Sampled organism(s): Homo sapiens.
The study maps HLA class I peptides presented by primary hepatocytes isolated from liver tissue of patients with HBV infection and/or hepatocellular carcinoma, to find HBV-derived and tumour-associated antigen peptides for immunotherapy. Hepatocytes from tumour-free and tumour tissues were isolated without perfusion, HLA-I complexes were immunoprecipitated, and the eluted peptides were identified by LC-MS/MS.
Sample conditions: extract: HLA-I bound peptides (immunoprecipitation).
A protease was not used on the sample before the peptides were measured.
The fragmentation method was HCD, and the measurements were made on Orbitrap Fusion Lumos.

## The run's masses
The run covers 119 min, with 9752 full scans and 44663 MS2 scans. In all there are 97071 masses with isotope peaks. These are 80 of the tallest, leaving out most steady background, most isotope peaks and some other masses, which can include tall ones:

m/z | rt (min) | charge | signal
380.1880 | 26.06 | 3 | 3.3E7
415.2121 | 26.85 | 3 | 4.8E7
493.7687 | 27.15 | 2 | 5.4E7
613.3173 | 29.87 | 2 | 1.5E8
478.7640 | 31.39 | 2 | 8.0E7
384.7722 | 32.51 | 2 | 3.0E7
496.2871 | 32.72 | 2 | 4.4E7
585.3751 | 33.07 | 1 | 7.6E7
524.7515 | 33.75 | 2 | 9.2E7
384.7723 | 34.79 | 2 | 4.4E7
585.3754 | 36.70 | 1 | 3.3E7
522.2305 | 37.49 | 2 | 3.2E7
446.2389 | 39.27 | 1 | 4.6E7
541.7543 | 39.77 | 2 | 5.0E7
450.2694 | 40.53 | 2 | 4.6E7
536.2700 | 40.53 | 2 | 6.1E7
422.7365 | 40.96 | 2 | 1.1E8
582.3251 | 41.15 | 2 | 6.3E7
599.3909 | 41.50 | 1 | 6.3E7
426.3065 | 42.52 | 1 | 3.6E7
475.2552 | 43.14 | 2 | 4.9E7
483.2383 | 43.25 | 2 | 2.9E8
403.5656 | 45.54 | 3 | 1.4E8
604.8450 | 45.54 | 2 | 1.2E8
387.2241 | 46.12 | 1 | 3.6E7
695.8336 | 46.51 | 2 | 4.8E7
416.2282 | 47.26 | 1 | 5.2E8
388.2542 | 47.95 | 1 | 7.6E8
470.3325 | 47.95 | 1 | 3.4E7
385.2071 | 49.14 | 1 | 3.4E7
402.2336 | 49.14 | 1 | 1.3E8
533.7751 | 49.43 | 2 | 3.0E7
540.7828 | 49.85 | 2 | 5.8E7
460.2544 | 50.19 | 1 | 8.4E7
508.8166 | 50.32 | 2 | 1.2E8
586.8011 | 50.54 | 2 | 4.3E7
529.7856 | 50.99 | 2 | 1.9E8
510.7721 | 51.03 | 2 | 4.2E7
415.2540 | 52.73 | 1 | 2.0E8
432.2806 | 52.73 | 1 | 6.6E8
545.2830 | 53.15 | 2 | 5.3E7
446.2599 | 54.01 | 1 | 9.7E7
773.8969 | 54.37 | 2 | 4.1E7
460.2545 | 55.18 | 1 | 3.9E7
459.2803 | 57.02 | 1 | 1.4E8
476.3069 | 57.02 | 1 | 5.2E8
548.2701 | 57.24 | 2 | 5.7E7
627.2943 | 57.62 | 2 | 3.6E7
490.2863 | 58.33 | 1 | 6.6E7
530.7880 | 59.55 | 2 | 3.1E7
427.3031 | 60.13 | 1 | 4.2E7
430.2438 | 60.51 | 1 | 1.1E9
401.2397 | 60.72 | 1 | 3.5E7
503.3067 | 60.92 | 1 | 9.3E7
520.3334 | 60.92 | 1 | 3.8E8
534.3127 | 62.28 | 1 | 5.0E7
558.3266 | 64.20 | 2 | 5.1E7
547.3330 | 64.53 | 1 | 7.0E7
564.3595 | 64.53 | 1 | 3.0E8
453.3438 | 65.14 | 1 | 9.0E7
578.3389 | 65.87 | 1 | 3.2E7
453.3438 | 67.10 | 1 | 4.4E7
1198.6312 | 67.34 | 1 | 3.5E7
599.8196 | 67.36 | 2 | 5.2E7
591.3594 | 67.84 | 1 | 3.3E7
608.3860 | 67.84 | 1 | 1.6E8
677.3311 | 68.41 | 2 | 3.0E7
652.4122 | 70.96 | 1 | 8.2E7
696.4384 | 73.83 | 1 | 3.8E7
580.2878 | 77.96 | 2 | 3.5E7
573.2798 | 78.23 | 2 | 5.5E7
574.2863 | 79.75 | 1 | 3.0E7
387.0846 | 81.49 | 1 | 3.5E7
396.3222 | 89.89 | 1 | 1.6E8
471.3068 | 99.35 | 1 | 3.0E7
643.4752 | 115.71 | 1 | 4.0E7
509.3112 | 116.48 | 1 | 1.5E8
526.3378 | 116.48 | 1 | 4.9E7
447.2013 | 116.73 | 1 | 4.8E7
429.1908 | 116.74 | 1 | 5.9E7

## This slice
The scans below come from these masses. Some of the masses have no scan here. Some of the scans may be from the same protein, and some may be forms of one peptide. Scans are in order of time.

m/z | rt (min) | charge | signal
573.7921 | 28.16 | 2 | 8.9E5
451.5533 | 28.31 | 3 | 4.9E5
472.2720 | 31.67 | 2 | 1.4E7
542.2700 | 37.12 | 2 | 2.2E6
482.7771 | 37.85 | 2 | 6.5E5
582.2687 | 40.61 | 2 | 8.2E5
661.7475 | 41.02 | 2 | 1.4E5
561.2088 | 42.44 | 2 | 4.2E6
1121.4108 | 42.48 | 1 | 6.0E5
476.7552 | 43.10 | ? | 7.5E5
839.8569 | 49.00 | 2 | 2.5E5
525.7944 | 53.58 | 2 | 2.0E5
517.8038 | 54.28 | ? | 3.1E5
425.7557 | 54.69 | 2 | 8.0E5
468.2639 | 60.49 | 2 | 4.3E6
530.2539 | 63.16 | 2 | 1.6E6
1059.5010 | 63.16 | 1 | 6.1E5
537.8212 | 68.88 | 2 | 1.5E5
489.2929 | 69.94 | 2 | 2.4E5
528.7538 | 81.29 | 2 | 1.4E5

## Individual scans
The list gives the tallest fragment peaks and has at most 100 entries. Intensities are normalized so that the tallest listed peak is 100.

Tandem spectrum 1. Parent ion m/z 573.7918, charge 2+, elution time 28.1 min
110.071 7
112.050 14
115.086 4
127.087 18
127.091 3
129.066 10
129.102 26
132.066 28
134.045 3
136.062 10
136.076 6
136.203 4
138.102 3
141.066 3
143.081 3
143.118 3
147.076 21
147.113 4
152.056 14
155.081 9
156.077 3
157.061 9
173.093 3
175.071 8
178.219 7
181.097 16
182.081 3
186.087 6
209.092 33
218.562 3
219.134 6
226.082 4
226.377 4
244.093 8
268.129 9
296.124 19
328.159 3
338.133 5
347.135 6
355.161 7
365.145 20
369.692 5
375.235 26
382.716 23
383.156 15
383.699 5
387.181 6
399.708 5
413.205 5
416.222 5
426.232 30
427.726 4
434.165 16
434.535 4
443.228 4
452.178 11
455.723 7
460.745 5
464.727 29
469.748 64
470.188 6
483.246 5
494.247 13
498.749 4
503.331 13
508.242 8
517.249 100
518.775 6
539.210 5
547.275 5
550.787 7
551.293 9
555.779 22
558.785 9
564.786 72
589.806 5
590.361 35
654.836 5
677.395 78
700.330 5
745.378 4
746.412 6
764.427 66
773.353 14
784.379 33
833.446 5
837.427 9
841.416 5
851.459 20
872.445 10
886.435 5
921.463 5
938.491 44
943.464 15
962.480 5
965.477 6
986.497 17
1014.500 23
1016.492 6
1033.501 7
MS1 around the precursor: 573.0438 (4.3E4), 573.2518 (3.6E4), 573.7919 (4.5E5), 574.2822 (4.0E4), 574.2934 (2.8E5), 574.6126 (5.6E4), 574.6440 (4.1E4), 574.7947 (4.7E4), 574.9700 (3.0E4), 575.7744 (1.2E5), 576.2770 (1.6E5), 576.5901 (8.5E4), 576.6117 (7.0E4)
Ion assignments: y2 = 219.134; y3 = 375.235; y4 = 503.331; y5 = 590.361; y6 = 677.395; y7 = 764.427; y7^2+ = 382.716; y8 = 851.459; y8^2+ = 426.232; y9 = 938.491; y9^2+ = 469.748; b2 = 209.092; b3 = 296.124; b4 = 383.156; b5 = 470.188; b9^2+ = 464.727; b10^2+ = 508.242; y7-H2O = 746.412; y8-H2O = 833.446; y9-NH3 = 921.463; y9-H2O^2+ = 460.745; b4-H2O = 365.145; b5-H2O = 452.178; b6-H2O = 539.210; b9-H2O^2+ = 455.723; a2 = 181.097; a3 = 268.129; a4 = 355.161; parent-H2O^2+ = 564.786; internal-SS-CO = 147.076; internal-SS-H2O = 157.061; internal-SS = 175.071
Proposed peptide: [-17.0265]-QPSSSSSKRSL
Match probability: 0.99

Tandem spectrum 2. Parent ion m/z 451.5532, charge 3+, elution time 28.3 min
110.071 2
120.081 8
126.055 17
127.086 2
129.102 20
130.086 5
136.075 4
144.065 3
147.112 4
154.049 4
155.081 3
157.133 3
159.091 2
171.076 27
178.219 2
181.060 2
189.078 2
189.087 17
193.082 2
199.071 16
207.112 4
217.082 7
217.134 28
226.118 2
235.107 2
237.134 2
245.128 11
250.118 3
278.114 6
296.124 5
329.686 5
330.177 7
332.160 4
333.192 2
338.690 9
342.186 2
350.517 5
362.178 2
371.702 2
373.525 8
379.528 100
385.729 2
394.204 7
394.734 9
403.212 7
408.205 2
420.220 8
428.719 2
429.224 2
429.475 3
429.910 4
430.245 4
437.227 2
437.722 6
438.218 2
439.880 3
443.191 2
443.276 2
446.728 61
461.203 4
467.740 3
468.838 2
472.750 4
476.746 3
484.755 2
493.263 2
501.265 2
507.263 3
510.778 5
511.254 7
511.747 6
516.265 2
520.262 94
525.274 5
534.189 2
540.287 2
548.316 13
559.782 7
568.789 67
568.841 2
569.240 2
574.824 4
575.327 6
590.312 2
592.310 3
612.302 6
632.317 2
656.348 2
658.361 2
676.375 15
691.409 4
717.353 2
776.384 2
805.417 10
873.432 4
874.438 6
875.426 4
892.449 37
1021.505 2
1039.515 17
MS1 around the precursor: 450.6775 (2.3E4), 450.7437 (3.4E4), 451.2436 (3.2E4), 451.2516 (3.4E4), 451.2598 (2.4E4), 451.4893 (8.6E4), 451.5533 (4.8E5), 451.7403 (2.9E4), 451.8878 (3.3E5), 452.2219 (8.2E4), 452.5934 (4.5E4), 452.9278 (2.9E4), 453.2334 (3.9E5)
Ion assignments: y2 = 193.082; y4 = 420.220; y5 = 548.316; y6 = 676.375; y6^2+ = 338.690; y7 = 805.417; y7^2+ = 403.212; y8 = 892.449; y8^2+ = 446.728; y9 = 1039.515; y9^2+ = 520.262; y10^2+ = 568.789; y10^3+ = 379.528; y11^2+ = 612.302; b2 = 217.082; b4 = 461.203; y6-H2O = 658.361; y6-H2O^2+ = 329.686; y6-NH3^2+ = 330.177; y7-H2O^2+ = 394.204; y8-H2O = 874.438; y8-NH3 = 875.426; y8-H2O^2+ = 437.722; y8-NH3^2+ = 438.218; y9-H2O = 1021.505; y9-H2O^2+ = 511.254; y9-NH3^2+ = 511.747; y10-H2O^2+ = 559.782; b2-H2O = 199.071; b3-H2O = 296.124; b4-H2O = 443.191; a2 = 189.087; internal-FS-CO = 207.112; internal-PF-CO = 217.134; internal-FS = 235.107; internal-PF = 245.128; internal-SPF = 332.160; internal-KRAS = 443.276; internal-PFSEQK = 717.353; Imm-F = 120.081
Proposed peptide: ESPFSEQKRASS
Match probability: 0.99

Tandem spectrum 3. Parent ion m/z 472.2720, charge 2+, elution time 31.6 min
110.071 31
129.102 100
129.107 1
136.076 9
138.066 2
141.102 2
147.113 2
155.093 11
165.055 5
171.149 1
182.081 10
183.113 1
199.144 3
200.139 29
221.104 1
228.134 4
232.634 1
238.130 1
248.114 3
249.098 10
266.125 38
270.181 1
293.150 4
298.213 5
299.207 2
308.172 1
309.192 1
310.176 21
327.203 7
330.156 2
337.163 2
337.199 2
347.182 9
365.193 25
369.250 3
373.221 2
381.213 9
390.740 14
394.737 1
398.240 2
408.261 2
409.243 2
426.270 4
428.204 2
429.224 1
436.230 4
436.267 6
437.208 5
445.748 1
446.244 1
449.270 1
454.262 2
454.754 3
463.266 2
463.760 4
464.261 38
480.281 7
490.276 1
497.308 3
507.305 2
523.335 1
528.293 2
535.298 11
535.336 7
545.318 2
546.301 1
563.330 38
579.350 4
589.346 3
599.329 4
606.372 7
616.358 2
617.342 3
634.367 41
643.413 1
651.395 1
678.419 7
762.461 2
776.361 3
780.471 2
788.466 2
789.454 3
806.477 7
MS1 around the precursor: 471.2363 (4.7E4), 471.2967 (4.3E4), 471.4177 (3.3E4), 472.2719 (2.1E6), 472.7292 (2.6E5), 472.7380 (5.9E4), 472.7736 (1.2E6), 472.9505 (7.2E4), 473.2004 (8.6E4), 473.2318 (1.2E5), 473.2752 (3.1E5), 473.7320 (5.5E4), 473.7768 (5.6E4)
Ion assignments: y1 = 182.081; y2 = 310.176; y3 = 381.213; y4 = 480.281; y5 = 579.350; y6 = 678.419; y7 = 806.477; b2 = 266.125; b3 = 365.193; b4 = 464.261; b4^2+ = 232.634; b5 = 563.330; b6 = 634.367; b7 = 762.461; y2-NH3 = 293.150; y7-NH3 = 789.454; b2-H2O = 248.114; b2-NH3 = 249.098; b3-H2O = 347.182; b5-H2O = 545.318; b5-NH3 = 546.301; b6-H2O = 616.358; b6-NH3 = 617.342; b7-NH3^2+ = 373.221; a2 = 238.130; a3 = 337.199; a4 = 436.267; a5 = 535.336; a6 = 606.372; parent-H2O^2+ = 463.266; parent-NH3^2+ = 463.760; internal-VV-CO = 171.149; internal-VV = 199.144; internal-AK = 200.139; internal-QV = 228.134; internal-VVA = 270.181; internal-VVV = 298.213; internal-VAK = 299.207; internal-QVV = 327.203; internal-VVVA = 369.250; internal-QVVV = 426.270; Imm-H = 110.071; Imm-Y = 136.076
Proposed peptide: HQVVVAKY
Match probability: 0.99

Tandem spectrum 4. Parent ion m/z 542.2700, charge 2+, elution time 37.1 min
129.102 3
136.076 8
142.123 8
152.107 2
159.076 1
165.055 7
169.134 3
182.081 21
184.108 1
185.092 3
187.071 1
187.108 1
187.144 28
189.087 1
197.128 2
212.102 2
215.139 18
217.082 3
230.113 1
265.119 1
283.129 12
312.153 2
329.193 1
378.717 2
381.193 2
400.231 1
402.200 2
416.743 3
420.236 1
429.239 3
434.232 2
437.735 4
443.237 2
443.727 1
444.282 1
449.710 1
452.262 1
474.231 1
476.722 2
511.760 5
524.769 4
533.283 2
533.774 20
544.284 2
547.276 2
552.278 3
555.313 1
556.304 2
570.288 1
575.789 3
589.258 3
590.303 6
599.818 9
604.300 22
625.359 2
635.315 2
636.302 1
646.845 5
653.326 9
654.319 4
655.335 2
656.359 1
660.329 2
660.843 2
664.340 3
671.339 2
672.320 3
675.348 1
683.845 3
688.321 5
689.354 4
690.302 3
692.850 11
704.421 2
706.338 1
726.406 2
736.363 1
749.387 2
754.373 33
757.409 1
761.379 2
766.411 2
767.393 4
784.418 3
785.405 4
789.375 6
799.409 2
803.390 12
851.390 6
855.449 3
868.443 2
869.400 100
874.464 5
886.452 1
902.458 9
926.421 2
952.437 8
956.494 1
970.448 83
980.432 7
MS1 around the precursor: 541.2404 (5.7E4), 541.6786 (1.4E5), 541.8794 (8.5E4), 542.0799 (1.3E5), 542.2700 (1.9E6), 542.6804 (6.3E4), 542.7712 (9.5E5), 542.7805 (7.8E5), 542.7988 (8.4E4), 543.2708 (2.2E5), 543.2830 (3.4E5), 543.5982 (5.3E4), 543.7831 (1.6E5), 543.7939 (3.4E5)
Ion assignments: y1 = 182.081; y4 = 552.278; y5 = 653.326; y6 = 754.373; y7 = 869.400; y8 = 970.448; b2 = 215.139; b7 = 803.390; b7^2+ = 402.200; b8 = 902.458; y5-H2O = 635.315; y5-NH3 = 636.302; y6-H2O = 736.363; y7-H2O = 851.390; y8-H2O = 952.437; y8-H2O^2+ = 476.722; b2-H2O = 197.128; b3-H2O = 312.153; b6-NH3 = 671.339; a2 = 187.144; a8 = 874.464; internal-TD-CO = 189.087; internal-TD = 217.082; internal-DTTR = 474.231; Imm-Y = 136.076
Proposed peptide: ITDTTRDVY
Match probability: 0.99

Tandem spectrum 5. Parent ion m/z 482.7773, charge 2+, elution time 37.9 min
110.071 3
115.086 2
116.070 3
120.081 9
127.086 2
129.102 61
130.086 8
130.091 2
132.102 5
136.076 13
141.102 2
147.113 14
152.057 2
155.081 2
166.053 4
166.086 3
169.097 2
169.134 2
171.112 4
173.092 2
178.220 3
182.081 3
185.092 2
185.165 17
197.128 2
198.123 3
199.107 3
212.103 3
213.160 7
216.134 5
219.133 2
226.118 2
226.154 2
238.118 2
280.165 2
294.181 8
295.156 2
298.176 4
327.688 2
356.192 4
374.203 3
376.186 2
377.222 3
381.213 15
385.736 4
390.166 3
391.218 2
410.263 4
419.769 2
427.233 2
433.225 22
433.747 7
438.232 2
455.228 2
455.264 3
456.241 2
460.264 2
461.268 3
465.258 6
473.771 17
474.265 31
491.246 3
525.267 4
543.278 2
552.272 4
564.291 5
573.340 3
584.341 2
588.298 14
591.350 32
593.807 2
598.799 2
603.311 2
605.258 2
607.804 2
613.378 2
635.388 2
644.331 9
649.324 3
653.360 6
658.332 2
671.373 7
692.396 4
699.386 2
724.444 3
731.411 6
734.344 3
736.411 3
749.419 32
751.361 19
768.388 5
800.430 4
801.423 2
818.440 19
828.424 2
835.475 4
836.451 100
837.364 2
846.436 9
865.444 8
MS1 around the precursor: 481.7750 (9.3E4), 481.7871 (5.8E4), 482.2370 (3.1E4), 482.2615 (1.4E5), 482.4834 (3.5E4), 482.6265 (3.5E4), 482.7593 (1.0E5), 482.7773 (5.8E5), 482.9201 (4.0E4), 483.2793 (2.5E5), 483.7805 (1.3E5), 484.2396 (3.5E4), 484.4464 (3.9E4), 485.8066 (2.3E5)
Ion assignments: y1 = 147.113; y2 = 294.181; y3 = 381.213; y5 = 591.350; y6 = 692.396; y7 = 749.419; y8 = 836.451; b2 = 216.134; b4 = 374.203; b6 = 584.341; b7 = 671.373; b8 = 818.440; y1-H2O = 129.102; y1-NH3 = 130.086; y5-H2O = 573.340; y7-H2O = 731.411; b2-H2O = 198.123; b2-NH3 = 199.107; b4-H2O = 356.192; b7-H2O = 653.360; b8-H2O = 800.430; parent-H2O^2+ = 473.771; parent-NH3^2+ = 474.265; internal-PLS-H2O = 280.165; internal-PLS = 298.176; Imm-F = 120.081
Proposed peptide: KSGTPLSFK
Match probability: 0.99

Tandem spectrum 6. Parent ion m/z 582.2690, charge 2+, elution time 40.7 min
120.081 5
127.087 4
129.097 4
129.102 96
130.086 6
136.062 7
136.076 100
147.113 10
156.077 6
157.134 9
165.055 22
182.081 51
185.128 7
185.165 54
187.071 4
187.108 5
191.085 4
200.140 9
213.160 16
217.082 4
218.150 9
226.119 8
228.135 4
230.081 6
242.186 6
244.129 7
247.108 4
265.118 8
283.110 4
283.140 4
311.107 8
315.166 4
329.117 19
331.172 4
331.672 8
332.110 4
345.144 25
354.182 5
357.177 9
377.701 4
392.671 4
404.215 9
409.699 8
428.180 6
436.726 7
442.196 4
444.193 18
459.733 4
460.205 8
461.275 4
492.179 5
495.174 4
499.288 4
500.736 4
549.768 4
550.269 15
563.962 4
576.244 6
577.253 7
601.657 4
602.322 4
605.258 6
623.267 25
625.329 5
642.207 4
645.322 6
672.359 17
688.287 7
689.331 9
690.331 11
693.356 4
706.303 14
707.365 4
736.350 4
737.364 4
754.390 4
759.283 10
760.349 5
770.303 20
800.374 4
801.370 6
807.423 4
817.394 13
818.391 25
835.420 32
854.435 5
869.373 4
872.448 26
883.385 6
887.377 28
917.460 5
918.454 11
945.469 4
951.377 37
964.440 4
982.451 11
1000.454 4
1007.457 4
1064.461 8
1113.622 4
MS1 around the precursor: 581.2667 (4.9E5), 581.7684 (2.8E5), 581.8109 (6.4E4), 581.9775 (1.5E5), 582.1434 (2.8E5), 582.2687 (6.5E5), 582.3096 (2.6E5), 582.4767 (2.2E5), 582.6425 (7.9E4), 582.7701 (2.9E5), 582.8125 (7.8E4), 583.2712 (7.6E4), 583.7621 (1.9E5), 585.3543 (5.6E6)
Ion assignments: y1 = 182.081; y2 = 329.117; y3 = 492.179; y7 = 951.377; y8 = 1064.461; b2 = 213.160; b6 = 672.359; b7 = 835.420; b8 = 982.451; y2-CH4SO = 265.118; y2-H2O = 311.107; y3-CH4SO = 428.180; y6-CH4SO = 759.283; y7-CH4SO = 887.377; b7-NH3 = 818.391; b7-NH3^2+ = 409.699; b8-CH4SO = 918.454; b8-H2O = 964.440; a2 = 185.165; a7 = 807.423; parent-CH4SO^2+ = 550.269; internal-SED = 332.110; internal-KSED = 460.205; internal-SEDY = 495.174; Imm-Y = 136.076
Proposed peptide: VIKSEDYM[+15.9949]Y
Match probability: 0.99

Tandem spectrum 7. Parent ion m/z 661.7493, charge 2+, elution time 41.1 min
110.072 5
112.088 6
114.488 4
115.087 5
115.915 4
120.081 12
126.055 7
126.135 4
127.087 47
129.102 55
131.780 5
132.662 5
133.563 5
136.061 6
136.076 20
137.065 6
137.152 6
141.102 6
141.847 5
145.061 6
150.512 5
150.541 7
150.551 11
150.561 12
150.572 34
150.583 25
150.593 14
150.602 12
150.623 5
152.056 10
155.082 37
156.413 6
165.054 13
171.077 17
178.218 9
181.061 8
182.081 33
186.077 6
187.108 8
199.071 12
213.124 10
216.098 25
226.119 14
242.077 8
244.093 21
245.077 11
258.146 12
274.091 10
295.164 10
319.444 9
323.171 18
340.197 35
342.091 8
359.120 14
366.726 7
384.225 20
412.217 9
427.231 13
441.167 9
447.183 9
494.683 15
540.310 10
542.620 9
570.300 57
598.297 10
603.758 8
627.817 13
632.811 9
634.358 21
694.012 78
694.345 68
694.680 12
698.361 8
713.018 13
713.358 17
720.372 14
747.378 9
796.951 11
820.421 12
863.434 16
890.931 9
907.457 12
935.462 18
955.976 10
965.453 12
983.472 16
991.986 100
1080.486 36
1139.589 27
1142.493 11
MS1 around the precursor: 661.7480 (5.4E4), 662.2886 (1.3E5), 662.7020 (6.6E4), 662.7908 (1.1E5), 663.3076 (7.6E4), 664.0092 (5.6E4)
Ion assignments: nothing assigned
Proposed peptide: not identified

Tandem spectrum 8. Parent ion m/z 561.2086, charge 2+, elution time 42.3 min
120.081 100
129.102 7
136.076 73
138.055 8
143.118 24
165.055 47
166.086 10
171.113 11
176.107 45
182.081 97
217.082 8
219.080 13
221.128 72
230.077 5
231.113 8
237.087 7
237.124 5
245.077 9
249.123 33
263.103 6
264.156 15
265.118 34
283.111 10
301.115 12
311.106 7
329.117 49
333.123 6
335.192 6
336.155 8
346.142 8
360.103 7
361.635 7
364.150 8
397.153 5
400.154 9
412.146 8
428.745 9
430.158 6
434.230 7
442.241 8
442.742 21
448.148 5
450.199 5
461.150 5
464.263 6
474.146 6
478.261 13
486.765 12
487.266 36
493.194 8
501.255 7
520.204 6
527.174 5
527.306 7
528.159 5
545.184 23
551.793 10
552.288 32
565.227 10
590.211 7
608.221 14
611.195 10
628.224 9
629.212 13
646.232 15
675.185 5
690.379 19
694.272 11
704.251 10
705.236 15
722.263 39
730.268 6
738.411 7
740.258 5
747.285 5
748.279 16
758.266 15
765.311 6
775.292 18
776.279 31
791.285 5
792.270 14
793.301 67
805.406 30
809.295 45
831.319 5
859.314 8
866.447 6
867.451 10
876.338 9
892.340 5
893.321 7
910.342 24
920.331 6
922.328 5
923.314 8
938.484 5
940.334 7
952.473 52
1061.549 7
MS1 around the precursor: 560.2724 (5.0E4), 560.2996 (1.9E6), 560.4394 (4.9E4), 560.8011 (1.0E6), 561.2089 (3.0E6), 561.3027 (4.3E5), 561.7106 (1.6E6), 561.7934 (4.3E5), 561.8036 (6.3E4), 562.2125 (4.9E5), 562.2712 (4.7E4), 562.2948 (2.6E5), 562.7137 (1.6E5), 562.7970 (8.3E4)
Ion assignments: y1 = 182.081; y2 = 329.117; y3 = 400.154; y6 = 758.266; b2 = 249.123; b3 = 364.150; b4 = 493.194; b5 = 608.221; b6 = 722.263; b7 = 793.301; b8 = 940.334; y2-CH4SO = 265.118; y2-H2O = 311.106; y4-CH4SO = 450.199; y5-CH4SO = 565.227; y6-H2O = 740.258; y7-CH4SO = 809.295; y8-CH4SO = 910.342; b2-H2O = 231.113; b3-H2O = 346.142; b5-H2O = 590.211; b6-H2O = 704.251; b6-NH3 = 705.236; b7-H2O = 775.292; b7-NH3 = 776.279; b8-CH4SO = 876.338; b8-H2O = 922.328; b8-NH3 = 923.314; a2 = 221.128; a3 = 336.155; a6 = 694.272; internal-TD = 217.082; internal-AM[+15.9949] = 219.080; internal-DN = 230.077; internal-DE = 245.077; internal-DNA = 301.115; internal-NAM[+15.9949] = 333.123; internal-DED = 360.103; internal-EDNA = 430.158; internal-DNAM[+15.9949] = 448.148; internal-TDED = 461.150; internal-DEDN = 474.146; Imm-F = 120.081; Imm-Y = 136.076
Proposed peptide: FTDEDNAM[+15.9949]Y
Match probability: 0.99

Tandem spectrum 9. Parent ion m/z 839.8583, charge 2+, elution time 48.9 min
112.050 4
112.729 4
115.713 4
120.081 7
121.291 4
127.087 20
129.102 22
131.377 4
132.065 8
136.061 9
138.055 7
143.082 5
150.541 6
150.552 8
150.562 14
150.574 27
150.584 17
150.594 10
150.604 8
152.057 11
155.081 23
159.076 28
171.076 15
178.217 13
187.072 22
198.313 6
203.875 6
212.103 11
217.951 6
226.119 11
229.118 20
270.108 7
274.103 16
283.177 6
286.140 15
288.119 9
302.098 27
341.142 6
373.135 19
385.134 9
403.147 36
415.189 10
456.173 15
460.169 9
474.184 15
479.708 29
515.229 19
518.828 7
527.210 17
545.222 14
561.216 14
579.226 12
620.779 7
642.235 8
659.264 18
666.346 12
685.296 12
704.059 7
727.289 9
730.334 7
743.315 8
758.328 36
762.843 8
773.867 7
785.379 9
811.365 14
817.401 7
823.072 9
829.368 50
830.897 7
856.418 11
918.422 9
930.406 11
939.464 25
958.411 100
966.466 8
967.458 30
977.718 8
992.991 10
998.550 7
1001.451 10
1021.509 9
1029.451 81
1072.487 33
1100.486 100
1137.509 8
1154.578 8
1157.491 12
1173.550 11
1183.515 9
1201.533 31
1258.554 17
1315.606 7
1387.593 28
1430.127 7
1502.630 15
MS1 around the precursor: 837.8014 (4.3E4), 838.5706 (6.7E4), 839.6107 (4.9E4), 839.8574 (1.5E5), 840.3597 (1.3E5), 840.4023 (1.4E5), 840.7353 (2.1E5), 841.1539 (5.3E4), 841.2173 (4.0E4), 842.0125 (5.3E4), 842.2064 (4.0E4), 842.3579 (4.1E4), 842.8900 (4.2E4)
Ion assignments: y6 = 579.226; b5 = 659.264; b6 = 758.328; b7 = 829.368; b8 = 958.411; b8^2+ = 479.708; b9 = 1029.451; b9^2+ = 515.229; b10 = 1100.486; b11 = 1201.533; b12 = 1258.554; b13 = 1387.593; b14 = 1502.630; y2-H2O = 159.076; y3-H2O = 274.103; y4-H2O = 403.147; y5-H2O = 460.169; y6-H2O = 561.216; b5-NH3 = 642.235; b7-H2O = 811.365; b11-H2O = 1183.515; b12-H2O^2+ = 620.779; b13-H2O^2+ = 685.296; a6 = 730.334; a9 = 1001.451; a10 = 1072.487; internal-AA = 143.082; internal-GE = 187.072; internal-EV = 229.118; internal-TGE-H2O = 270.108; internal-TGE = 288.119; internal-GED = 302.098; internal-GEDA = 373.135
Proposed peptide: [+42.0106]-SDEREVAEAATGEDAS
Match probability: 0.99

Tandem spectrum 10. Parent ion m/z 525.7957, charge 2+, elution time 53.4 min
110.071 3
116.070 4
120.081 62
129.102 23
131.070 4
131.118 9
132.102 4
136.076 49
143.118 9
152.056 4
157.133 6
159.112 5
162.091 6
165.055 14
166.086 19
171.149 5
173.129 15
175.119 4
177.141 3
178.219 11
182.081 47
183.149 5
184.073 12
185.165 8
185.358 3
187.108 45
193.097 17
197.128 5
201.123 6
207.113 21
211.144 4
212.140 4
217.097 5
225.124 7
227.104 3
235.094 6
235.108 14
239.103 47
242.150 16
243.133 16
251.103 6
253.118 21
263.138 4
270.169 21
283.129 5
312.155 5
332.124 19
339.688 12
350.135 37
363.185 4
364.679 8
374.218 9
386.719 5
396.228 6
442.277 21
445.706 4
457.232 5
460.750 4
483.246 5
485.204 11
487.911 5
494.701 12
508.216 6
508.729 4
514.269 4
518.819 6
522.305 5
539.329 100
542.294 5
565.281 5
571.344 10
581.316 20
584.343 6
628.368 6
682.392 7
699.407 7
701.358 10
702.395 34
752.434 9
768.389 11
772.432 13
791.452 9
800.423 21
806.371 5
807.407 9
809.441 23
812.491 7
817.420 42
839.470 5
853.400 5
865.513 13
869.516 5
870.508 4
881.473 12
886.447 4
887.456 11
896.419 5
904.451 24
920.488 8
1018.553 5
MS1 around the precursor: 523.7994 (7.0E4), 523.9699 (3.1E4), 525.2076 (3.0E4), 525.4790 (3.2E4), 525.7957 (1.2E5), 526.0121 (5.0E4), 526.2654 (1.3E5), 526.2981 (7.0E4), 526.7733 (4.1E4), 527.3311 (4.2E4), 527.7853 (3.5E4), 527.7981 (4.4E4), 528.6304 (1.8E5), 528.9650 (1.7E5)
Ion assignments: y1 = 182.081; y2 = 239.103; y7 = 809.441; b2 = 242.150; b6 = 699.407; b7 = 812.491; b8 = 869.516; b2-NH3 = 225.124; Imm-Y = 136.076
Proposed peptide: LQKIESLGY
Match probability: 0.90

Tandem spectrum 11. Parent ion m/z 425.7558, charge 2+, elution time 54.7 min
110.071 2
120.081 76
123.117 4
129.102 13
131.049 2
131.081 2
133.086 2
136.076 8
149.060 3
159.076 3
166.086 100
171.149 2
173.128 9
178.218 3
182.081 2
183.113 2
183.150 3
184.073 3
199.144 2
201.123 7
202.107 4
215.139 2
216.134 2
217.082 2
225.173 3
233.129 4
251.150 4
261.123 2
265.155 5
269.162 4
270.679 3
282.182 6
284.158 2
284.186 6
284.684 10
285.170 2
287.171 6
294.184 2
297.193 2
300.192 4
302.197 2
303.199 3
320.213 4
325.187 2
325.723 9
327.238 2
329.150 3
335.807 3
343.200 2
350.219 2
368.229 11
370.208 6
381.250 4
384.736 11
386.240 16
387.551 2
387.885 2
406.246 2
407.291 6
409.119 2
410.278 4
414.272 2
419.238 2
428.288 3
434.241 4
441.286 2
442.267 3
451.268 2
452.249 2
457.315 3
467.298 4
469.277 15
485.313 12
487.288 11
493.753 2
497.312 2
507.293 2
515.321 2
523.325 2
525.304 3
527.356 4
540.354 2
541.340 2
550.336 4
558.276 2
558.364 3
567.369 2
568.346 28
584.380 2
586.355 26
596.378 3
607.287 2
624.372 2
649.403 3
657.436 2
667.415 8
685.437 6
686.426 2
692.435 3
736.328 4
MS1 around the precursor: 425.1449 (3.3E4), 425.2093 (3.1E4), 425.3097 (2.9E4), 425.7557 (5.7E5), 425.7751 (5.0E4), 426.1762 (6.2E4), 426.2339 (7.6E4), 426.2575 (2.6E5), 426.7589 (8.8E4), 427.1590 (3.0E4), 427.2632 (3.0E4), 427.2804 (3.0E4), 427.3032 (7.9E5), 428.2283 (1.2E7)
Ion assignments: y1 = 166.086; y2 = 265.155; y6 = 692.435; b2 = 159.076; b3 = 287.171; b4 = 386.240; b5 = 485.313; b6 = 586.355; b3-H2O = 269.162; b4-H2O = 368.229; b5-H2O = 467.298; b6-H2O = 568.346; b6-NH3^2+ = 285.170; b7-H2O = 667.415; a2 = 131.081; a5 = 457.315; a6 = 558.364; internal-VV-CO = 171.149; internal-VT-CO = 173.128; internal-VT-H2O = 183.113; internal-VV = 199.144; internal-VT = 201.123; internal-SK = 216.134; internal-VVT-H2O = 282.182; internal-VVT = 300.192; internal-KVV = 327.238; internal-SKVV = 414.272; internal-KVVT = 428.288; Imm-F = 120.081
Proposed peptide: ASKVVTVF
Match probability: 0.90

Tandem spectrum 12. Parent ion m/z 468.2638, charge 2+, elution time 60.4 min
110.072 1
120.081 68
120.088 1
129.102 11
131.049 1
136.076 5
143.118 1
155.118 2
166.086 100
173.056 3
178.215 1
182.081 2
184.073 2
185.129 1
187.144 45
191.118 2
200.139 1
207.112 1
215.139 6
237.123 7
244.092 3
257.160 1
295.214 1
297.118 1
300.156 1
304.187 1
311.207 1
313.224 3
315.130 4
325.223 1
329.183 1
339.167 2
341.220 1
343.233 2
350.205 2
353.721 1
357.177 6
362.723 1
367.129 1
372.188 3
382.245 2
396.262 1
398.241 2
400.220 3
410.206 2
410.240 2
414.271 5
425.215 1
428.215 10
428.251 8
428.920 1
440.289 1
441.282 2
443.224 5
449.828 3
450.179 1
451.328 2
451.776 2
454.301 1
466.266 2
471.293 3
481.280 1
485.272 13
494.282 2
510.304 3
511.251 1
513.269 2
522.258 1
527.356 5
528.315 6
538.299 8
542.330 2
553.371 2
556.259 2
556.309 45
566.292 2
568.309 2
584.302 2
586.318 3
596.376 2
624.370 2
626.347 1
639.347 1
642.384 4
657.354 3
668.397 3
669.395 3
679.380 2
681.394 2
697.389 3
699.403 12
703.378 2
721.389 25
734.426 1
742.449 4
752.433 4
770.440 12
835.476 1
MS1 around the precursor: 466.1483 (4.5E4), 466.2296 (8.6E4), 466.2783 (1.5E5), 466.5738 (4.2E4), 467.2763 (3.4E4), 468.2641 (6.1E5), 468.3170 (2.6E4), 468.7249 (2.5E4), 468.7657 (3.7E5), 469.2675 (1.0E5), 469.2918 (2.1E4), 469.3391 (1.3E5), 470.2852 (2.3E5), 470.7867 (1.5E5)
Ion assignments: y1 = 166.086; y2 = 237.123; y5 = 522.258; y7 = 721.389; b2 = 215.139; b3 = 343.233; b4 = 414.271; b5 = 527.356; b6 = 642.384; b7 = 699.403; b7^2+ = 350.205; b8 = 770.440; y7-H2O = 703.378; b3-H2O = 325.223; b4-H2O = 396.262; b6-H2O = 624.370; b7-H2O = 681.394; b8-H2O = 752.433; a2 = 187.144; a8 = 742.449; internal-DG = 173.056; internal-AL = 185.129; internal-KA = 200.139; internal-DGA = 244.092; internal-ALD = 300.156; internal-IKA = 313.224; internal-ALDG = 357.177; internal-KALD = 428.251; Imm-F = 120.081
Proposed peptide: TIKALDGAF
Match probability: 0.99

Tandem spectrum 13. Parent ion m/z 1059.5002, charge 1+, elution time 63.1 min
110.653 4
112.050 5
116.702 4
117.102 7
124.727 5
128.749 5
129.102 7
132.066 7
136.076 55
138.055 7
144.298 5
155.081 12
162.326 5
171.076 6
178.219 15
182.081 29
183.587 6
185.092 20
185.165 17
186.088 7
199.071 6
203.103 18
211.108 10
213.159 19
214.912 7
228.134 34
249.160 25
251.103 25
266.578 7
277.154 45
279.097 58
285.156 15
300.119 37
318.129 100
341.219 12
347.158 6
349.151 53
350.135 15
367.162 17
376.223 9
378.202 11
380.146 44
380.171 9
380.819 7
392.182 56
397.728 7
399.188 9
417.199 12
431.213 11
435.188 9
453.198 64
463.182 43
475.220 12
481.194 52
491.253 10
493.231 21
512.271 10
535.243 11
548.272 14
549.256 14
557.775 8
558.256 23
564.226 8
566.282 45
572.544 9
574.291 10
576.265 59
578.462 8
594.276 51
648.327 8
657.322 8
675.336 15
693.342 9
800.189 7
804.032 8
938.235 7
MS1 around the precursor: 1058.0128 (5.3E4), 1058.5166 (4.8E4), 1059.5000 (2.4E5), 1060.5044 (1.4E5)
Ion assignments: y1 = 182.081; y3 = 367.162; b2 = 203.103; b3 = 318.129; b4 = 481.194; b5 = 594.276; b6 = 693.342; y3-H2O = 349.151; b4-H2O = 463.182; b5-H2O = 576.265; b6-H2O = 675.336; a4 = 453.198; a5 = 566.282; internal-VQG = 285.156; internal-LVQ = 341.219; internal-YLV = 376.223; internal-TDY = 380.146; internal-DYL = 392.182; internal-DYLV = 491.253; internal-TDYL = 493.231; Imm-Y = 136.076
Proposed peptide: TTDYLVQGY
Match probability: 0.99

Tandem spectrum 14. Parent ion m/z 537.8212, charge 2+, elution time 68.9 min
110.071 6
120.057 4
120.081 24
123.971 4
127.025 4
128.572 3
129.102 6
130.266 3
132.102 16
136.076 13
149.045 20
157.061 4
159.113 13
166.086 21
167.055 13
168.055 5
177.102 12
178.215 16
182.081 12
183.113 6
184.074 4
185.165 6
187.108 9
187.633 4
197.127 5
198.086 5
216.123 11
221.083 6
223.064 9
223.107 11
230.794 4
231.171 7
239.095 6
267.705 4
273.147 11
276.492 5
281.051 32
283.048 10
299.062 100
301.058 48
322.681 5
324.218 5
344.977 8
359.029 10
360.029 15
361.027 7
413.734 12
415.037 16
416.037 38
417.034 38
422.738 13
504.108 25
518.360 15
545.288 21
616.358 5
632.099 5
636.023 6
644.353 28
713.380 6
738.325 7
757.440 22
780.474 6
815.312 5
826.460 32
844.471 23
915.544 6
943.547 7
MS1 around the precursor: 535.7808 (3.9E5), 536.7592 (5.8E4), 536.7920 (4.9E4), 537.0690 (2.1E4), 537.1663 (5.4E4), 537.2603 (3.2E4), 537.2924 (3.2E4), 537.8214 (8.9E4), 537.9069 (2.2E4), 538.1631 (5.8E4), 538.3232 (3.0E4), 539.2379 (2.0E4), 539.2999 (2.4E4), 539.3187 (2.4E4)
Ion assignments: y1 = 132.102; y2 = 231.171; b4 = 545.288; b4^2+ = 273.147; b5 = 644.353; b5^2+ = 322.681; b6 = 757.440; b7 = 844.471; b7^2+ = 422.738; b8 = 943.547; b7-CH4SO = 780.474; b7-H2O = 826.460; b7-H2O^2+ = 413.734; a5 = 616.358; a8 = 915.544
Proposed peptide: RQIM[+15.9949]VISVL
Match probability: 0.99

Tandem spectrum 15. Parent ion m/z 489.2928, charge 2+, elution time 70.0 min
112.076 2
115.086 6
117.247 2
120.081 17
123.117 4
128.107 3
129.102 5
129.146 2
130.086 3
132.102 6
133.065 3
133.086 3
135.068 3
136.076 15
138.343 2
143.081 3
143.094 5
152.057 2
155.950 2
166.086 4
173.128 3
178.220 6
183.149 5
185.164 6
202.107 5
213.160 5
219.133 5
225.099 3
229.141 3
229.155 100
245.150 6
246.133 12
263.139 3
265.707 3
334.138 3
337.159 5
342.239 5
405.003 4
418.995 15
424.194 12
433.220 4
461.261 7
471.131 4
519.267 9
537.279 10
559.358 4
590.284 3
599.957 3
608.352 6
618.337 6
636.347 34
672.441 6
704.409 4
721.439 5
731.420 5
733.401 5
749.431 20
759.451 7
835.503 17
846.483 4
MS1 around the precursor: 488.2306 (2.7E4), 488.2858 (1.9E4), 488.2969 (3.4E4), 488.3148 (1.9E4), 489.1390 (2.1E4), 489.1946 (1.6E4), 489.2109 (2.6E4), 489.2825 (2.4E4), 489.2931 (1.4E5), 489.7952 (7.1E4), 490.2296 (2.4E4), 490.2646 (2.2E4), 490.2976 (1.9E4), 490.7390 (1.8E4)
Ion assignments: y1 = 132.102; y2 = 229.155; y3 = 342.239; b3 = 337.159; b4 = 424.194; b5 = 537.279; b6 = 636.347; b7 = 749.431; b8 = 846.483; b5-H2O = 519.267; b6-H2O = 618.337; b7-H2O = 731.420; a6 = 608.352; a7 = 721.439; internal-IV-CO = 185.164; internal-IV = 213.160; internal-HS = 225.099
Proposed peptide: AQHSIVLPL
Match probability: 0.99

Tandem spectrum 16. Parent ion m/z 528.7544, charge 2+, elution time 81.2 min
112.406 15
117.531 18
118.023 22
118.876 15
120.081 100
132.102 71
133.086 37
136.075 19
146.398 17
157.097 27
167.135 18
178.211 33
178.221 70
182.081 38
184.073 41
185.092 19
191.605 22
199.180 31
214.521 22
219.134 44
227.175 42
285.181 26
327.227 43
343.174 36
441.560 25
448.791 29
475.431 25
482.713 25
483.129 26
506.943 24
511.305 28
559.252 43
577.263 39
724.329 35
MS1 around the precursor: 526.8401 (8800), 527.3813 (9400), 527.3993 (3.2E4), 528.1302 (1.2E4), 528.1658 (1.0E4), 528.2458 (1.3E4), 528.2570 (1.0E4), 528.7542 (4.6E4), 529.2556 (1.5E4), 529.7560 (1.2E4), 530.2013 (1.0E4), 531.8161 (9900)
Ion assignments: y1 = 132.102; y2 = 219.134; b2 = 185.092; b6 = 577.263; b7 = 724.329; b6-H2O = 559.252; a2 = 157.097; Imm-F = 120.081
Proposed peptide: SPFSSAFNSL
Match probability: 0.95

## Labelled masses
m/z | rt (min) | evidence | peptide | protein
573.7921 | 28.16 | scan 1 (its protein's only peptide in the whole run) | [-17.0265]-QPSSSSSKRSL | CDC42EP4 (rests on one peptide)
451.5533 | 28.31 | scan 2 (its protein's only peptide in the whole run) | ESPFSEQKRASS | GLDC (rests on one peptide)
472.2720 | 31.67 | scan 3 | HQVVVAKY | WDR1
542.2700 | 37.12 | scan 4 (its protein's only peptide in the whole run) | ITDTTRDVY | LEMD2 (rests on one peptide)
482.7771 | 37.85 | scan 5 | KSGTPLSFK | NYNRIN
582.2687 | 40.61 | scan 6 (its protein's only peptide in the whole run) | VIKSEDYM[+15.9949]Y | SIN3A (rests on one peptide)
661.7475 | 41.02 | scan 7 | unknown | -
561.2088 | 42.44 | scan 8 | FTDEDNAM[+15.9949]Y | PON1
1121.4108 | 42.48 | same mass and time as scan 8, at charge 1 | FTDEDNAM[+15.9949]Y | PON1
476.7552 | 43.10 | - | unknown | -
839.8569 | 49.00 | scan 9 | [+42.0106]-SDEREVAEAATGEDAS | VAT1
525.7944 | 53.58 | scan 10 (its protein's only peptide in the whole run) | LQKIESLGY | ALG13 (rests on one peptide)
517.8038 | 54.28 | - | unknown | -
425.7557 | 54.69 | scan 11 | ASKVVTVF | WDR1
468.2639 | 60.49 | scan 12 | TIKALDGAF | TLN1
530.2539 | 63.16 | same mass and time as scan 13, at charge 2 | TTDYLVQGY | CPAMD8
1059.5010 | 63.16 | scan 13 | TTDYLVQGY | CPAMD8
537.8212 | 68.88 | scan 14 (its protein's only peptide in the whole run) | RQIM[+15.9949]VISVL | ENTPD4 (rests on one peptide)
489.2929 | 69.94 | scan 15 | AQHSIVLPL | SEC31A
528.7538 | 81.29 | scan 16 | SPFSSAFNSL | NYNRIN

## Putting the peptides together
- Scans 3 and 11: 2 peptides of WD repeat-containing protein 1 (WDR1, O75083). These scans cover residues 59-66 and 509-516 of its 606 residues.
- Scans 5 and 16: 2 peptides of Protein NYNRIN (NYNRIN, Q9P2P1). These scans cover residues 1505-1514 and 1886-1894 of its 1898 residues.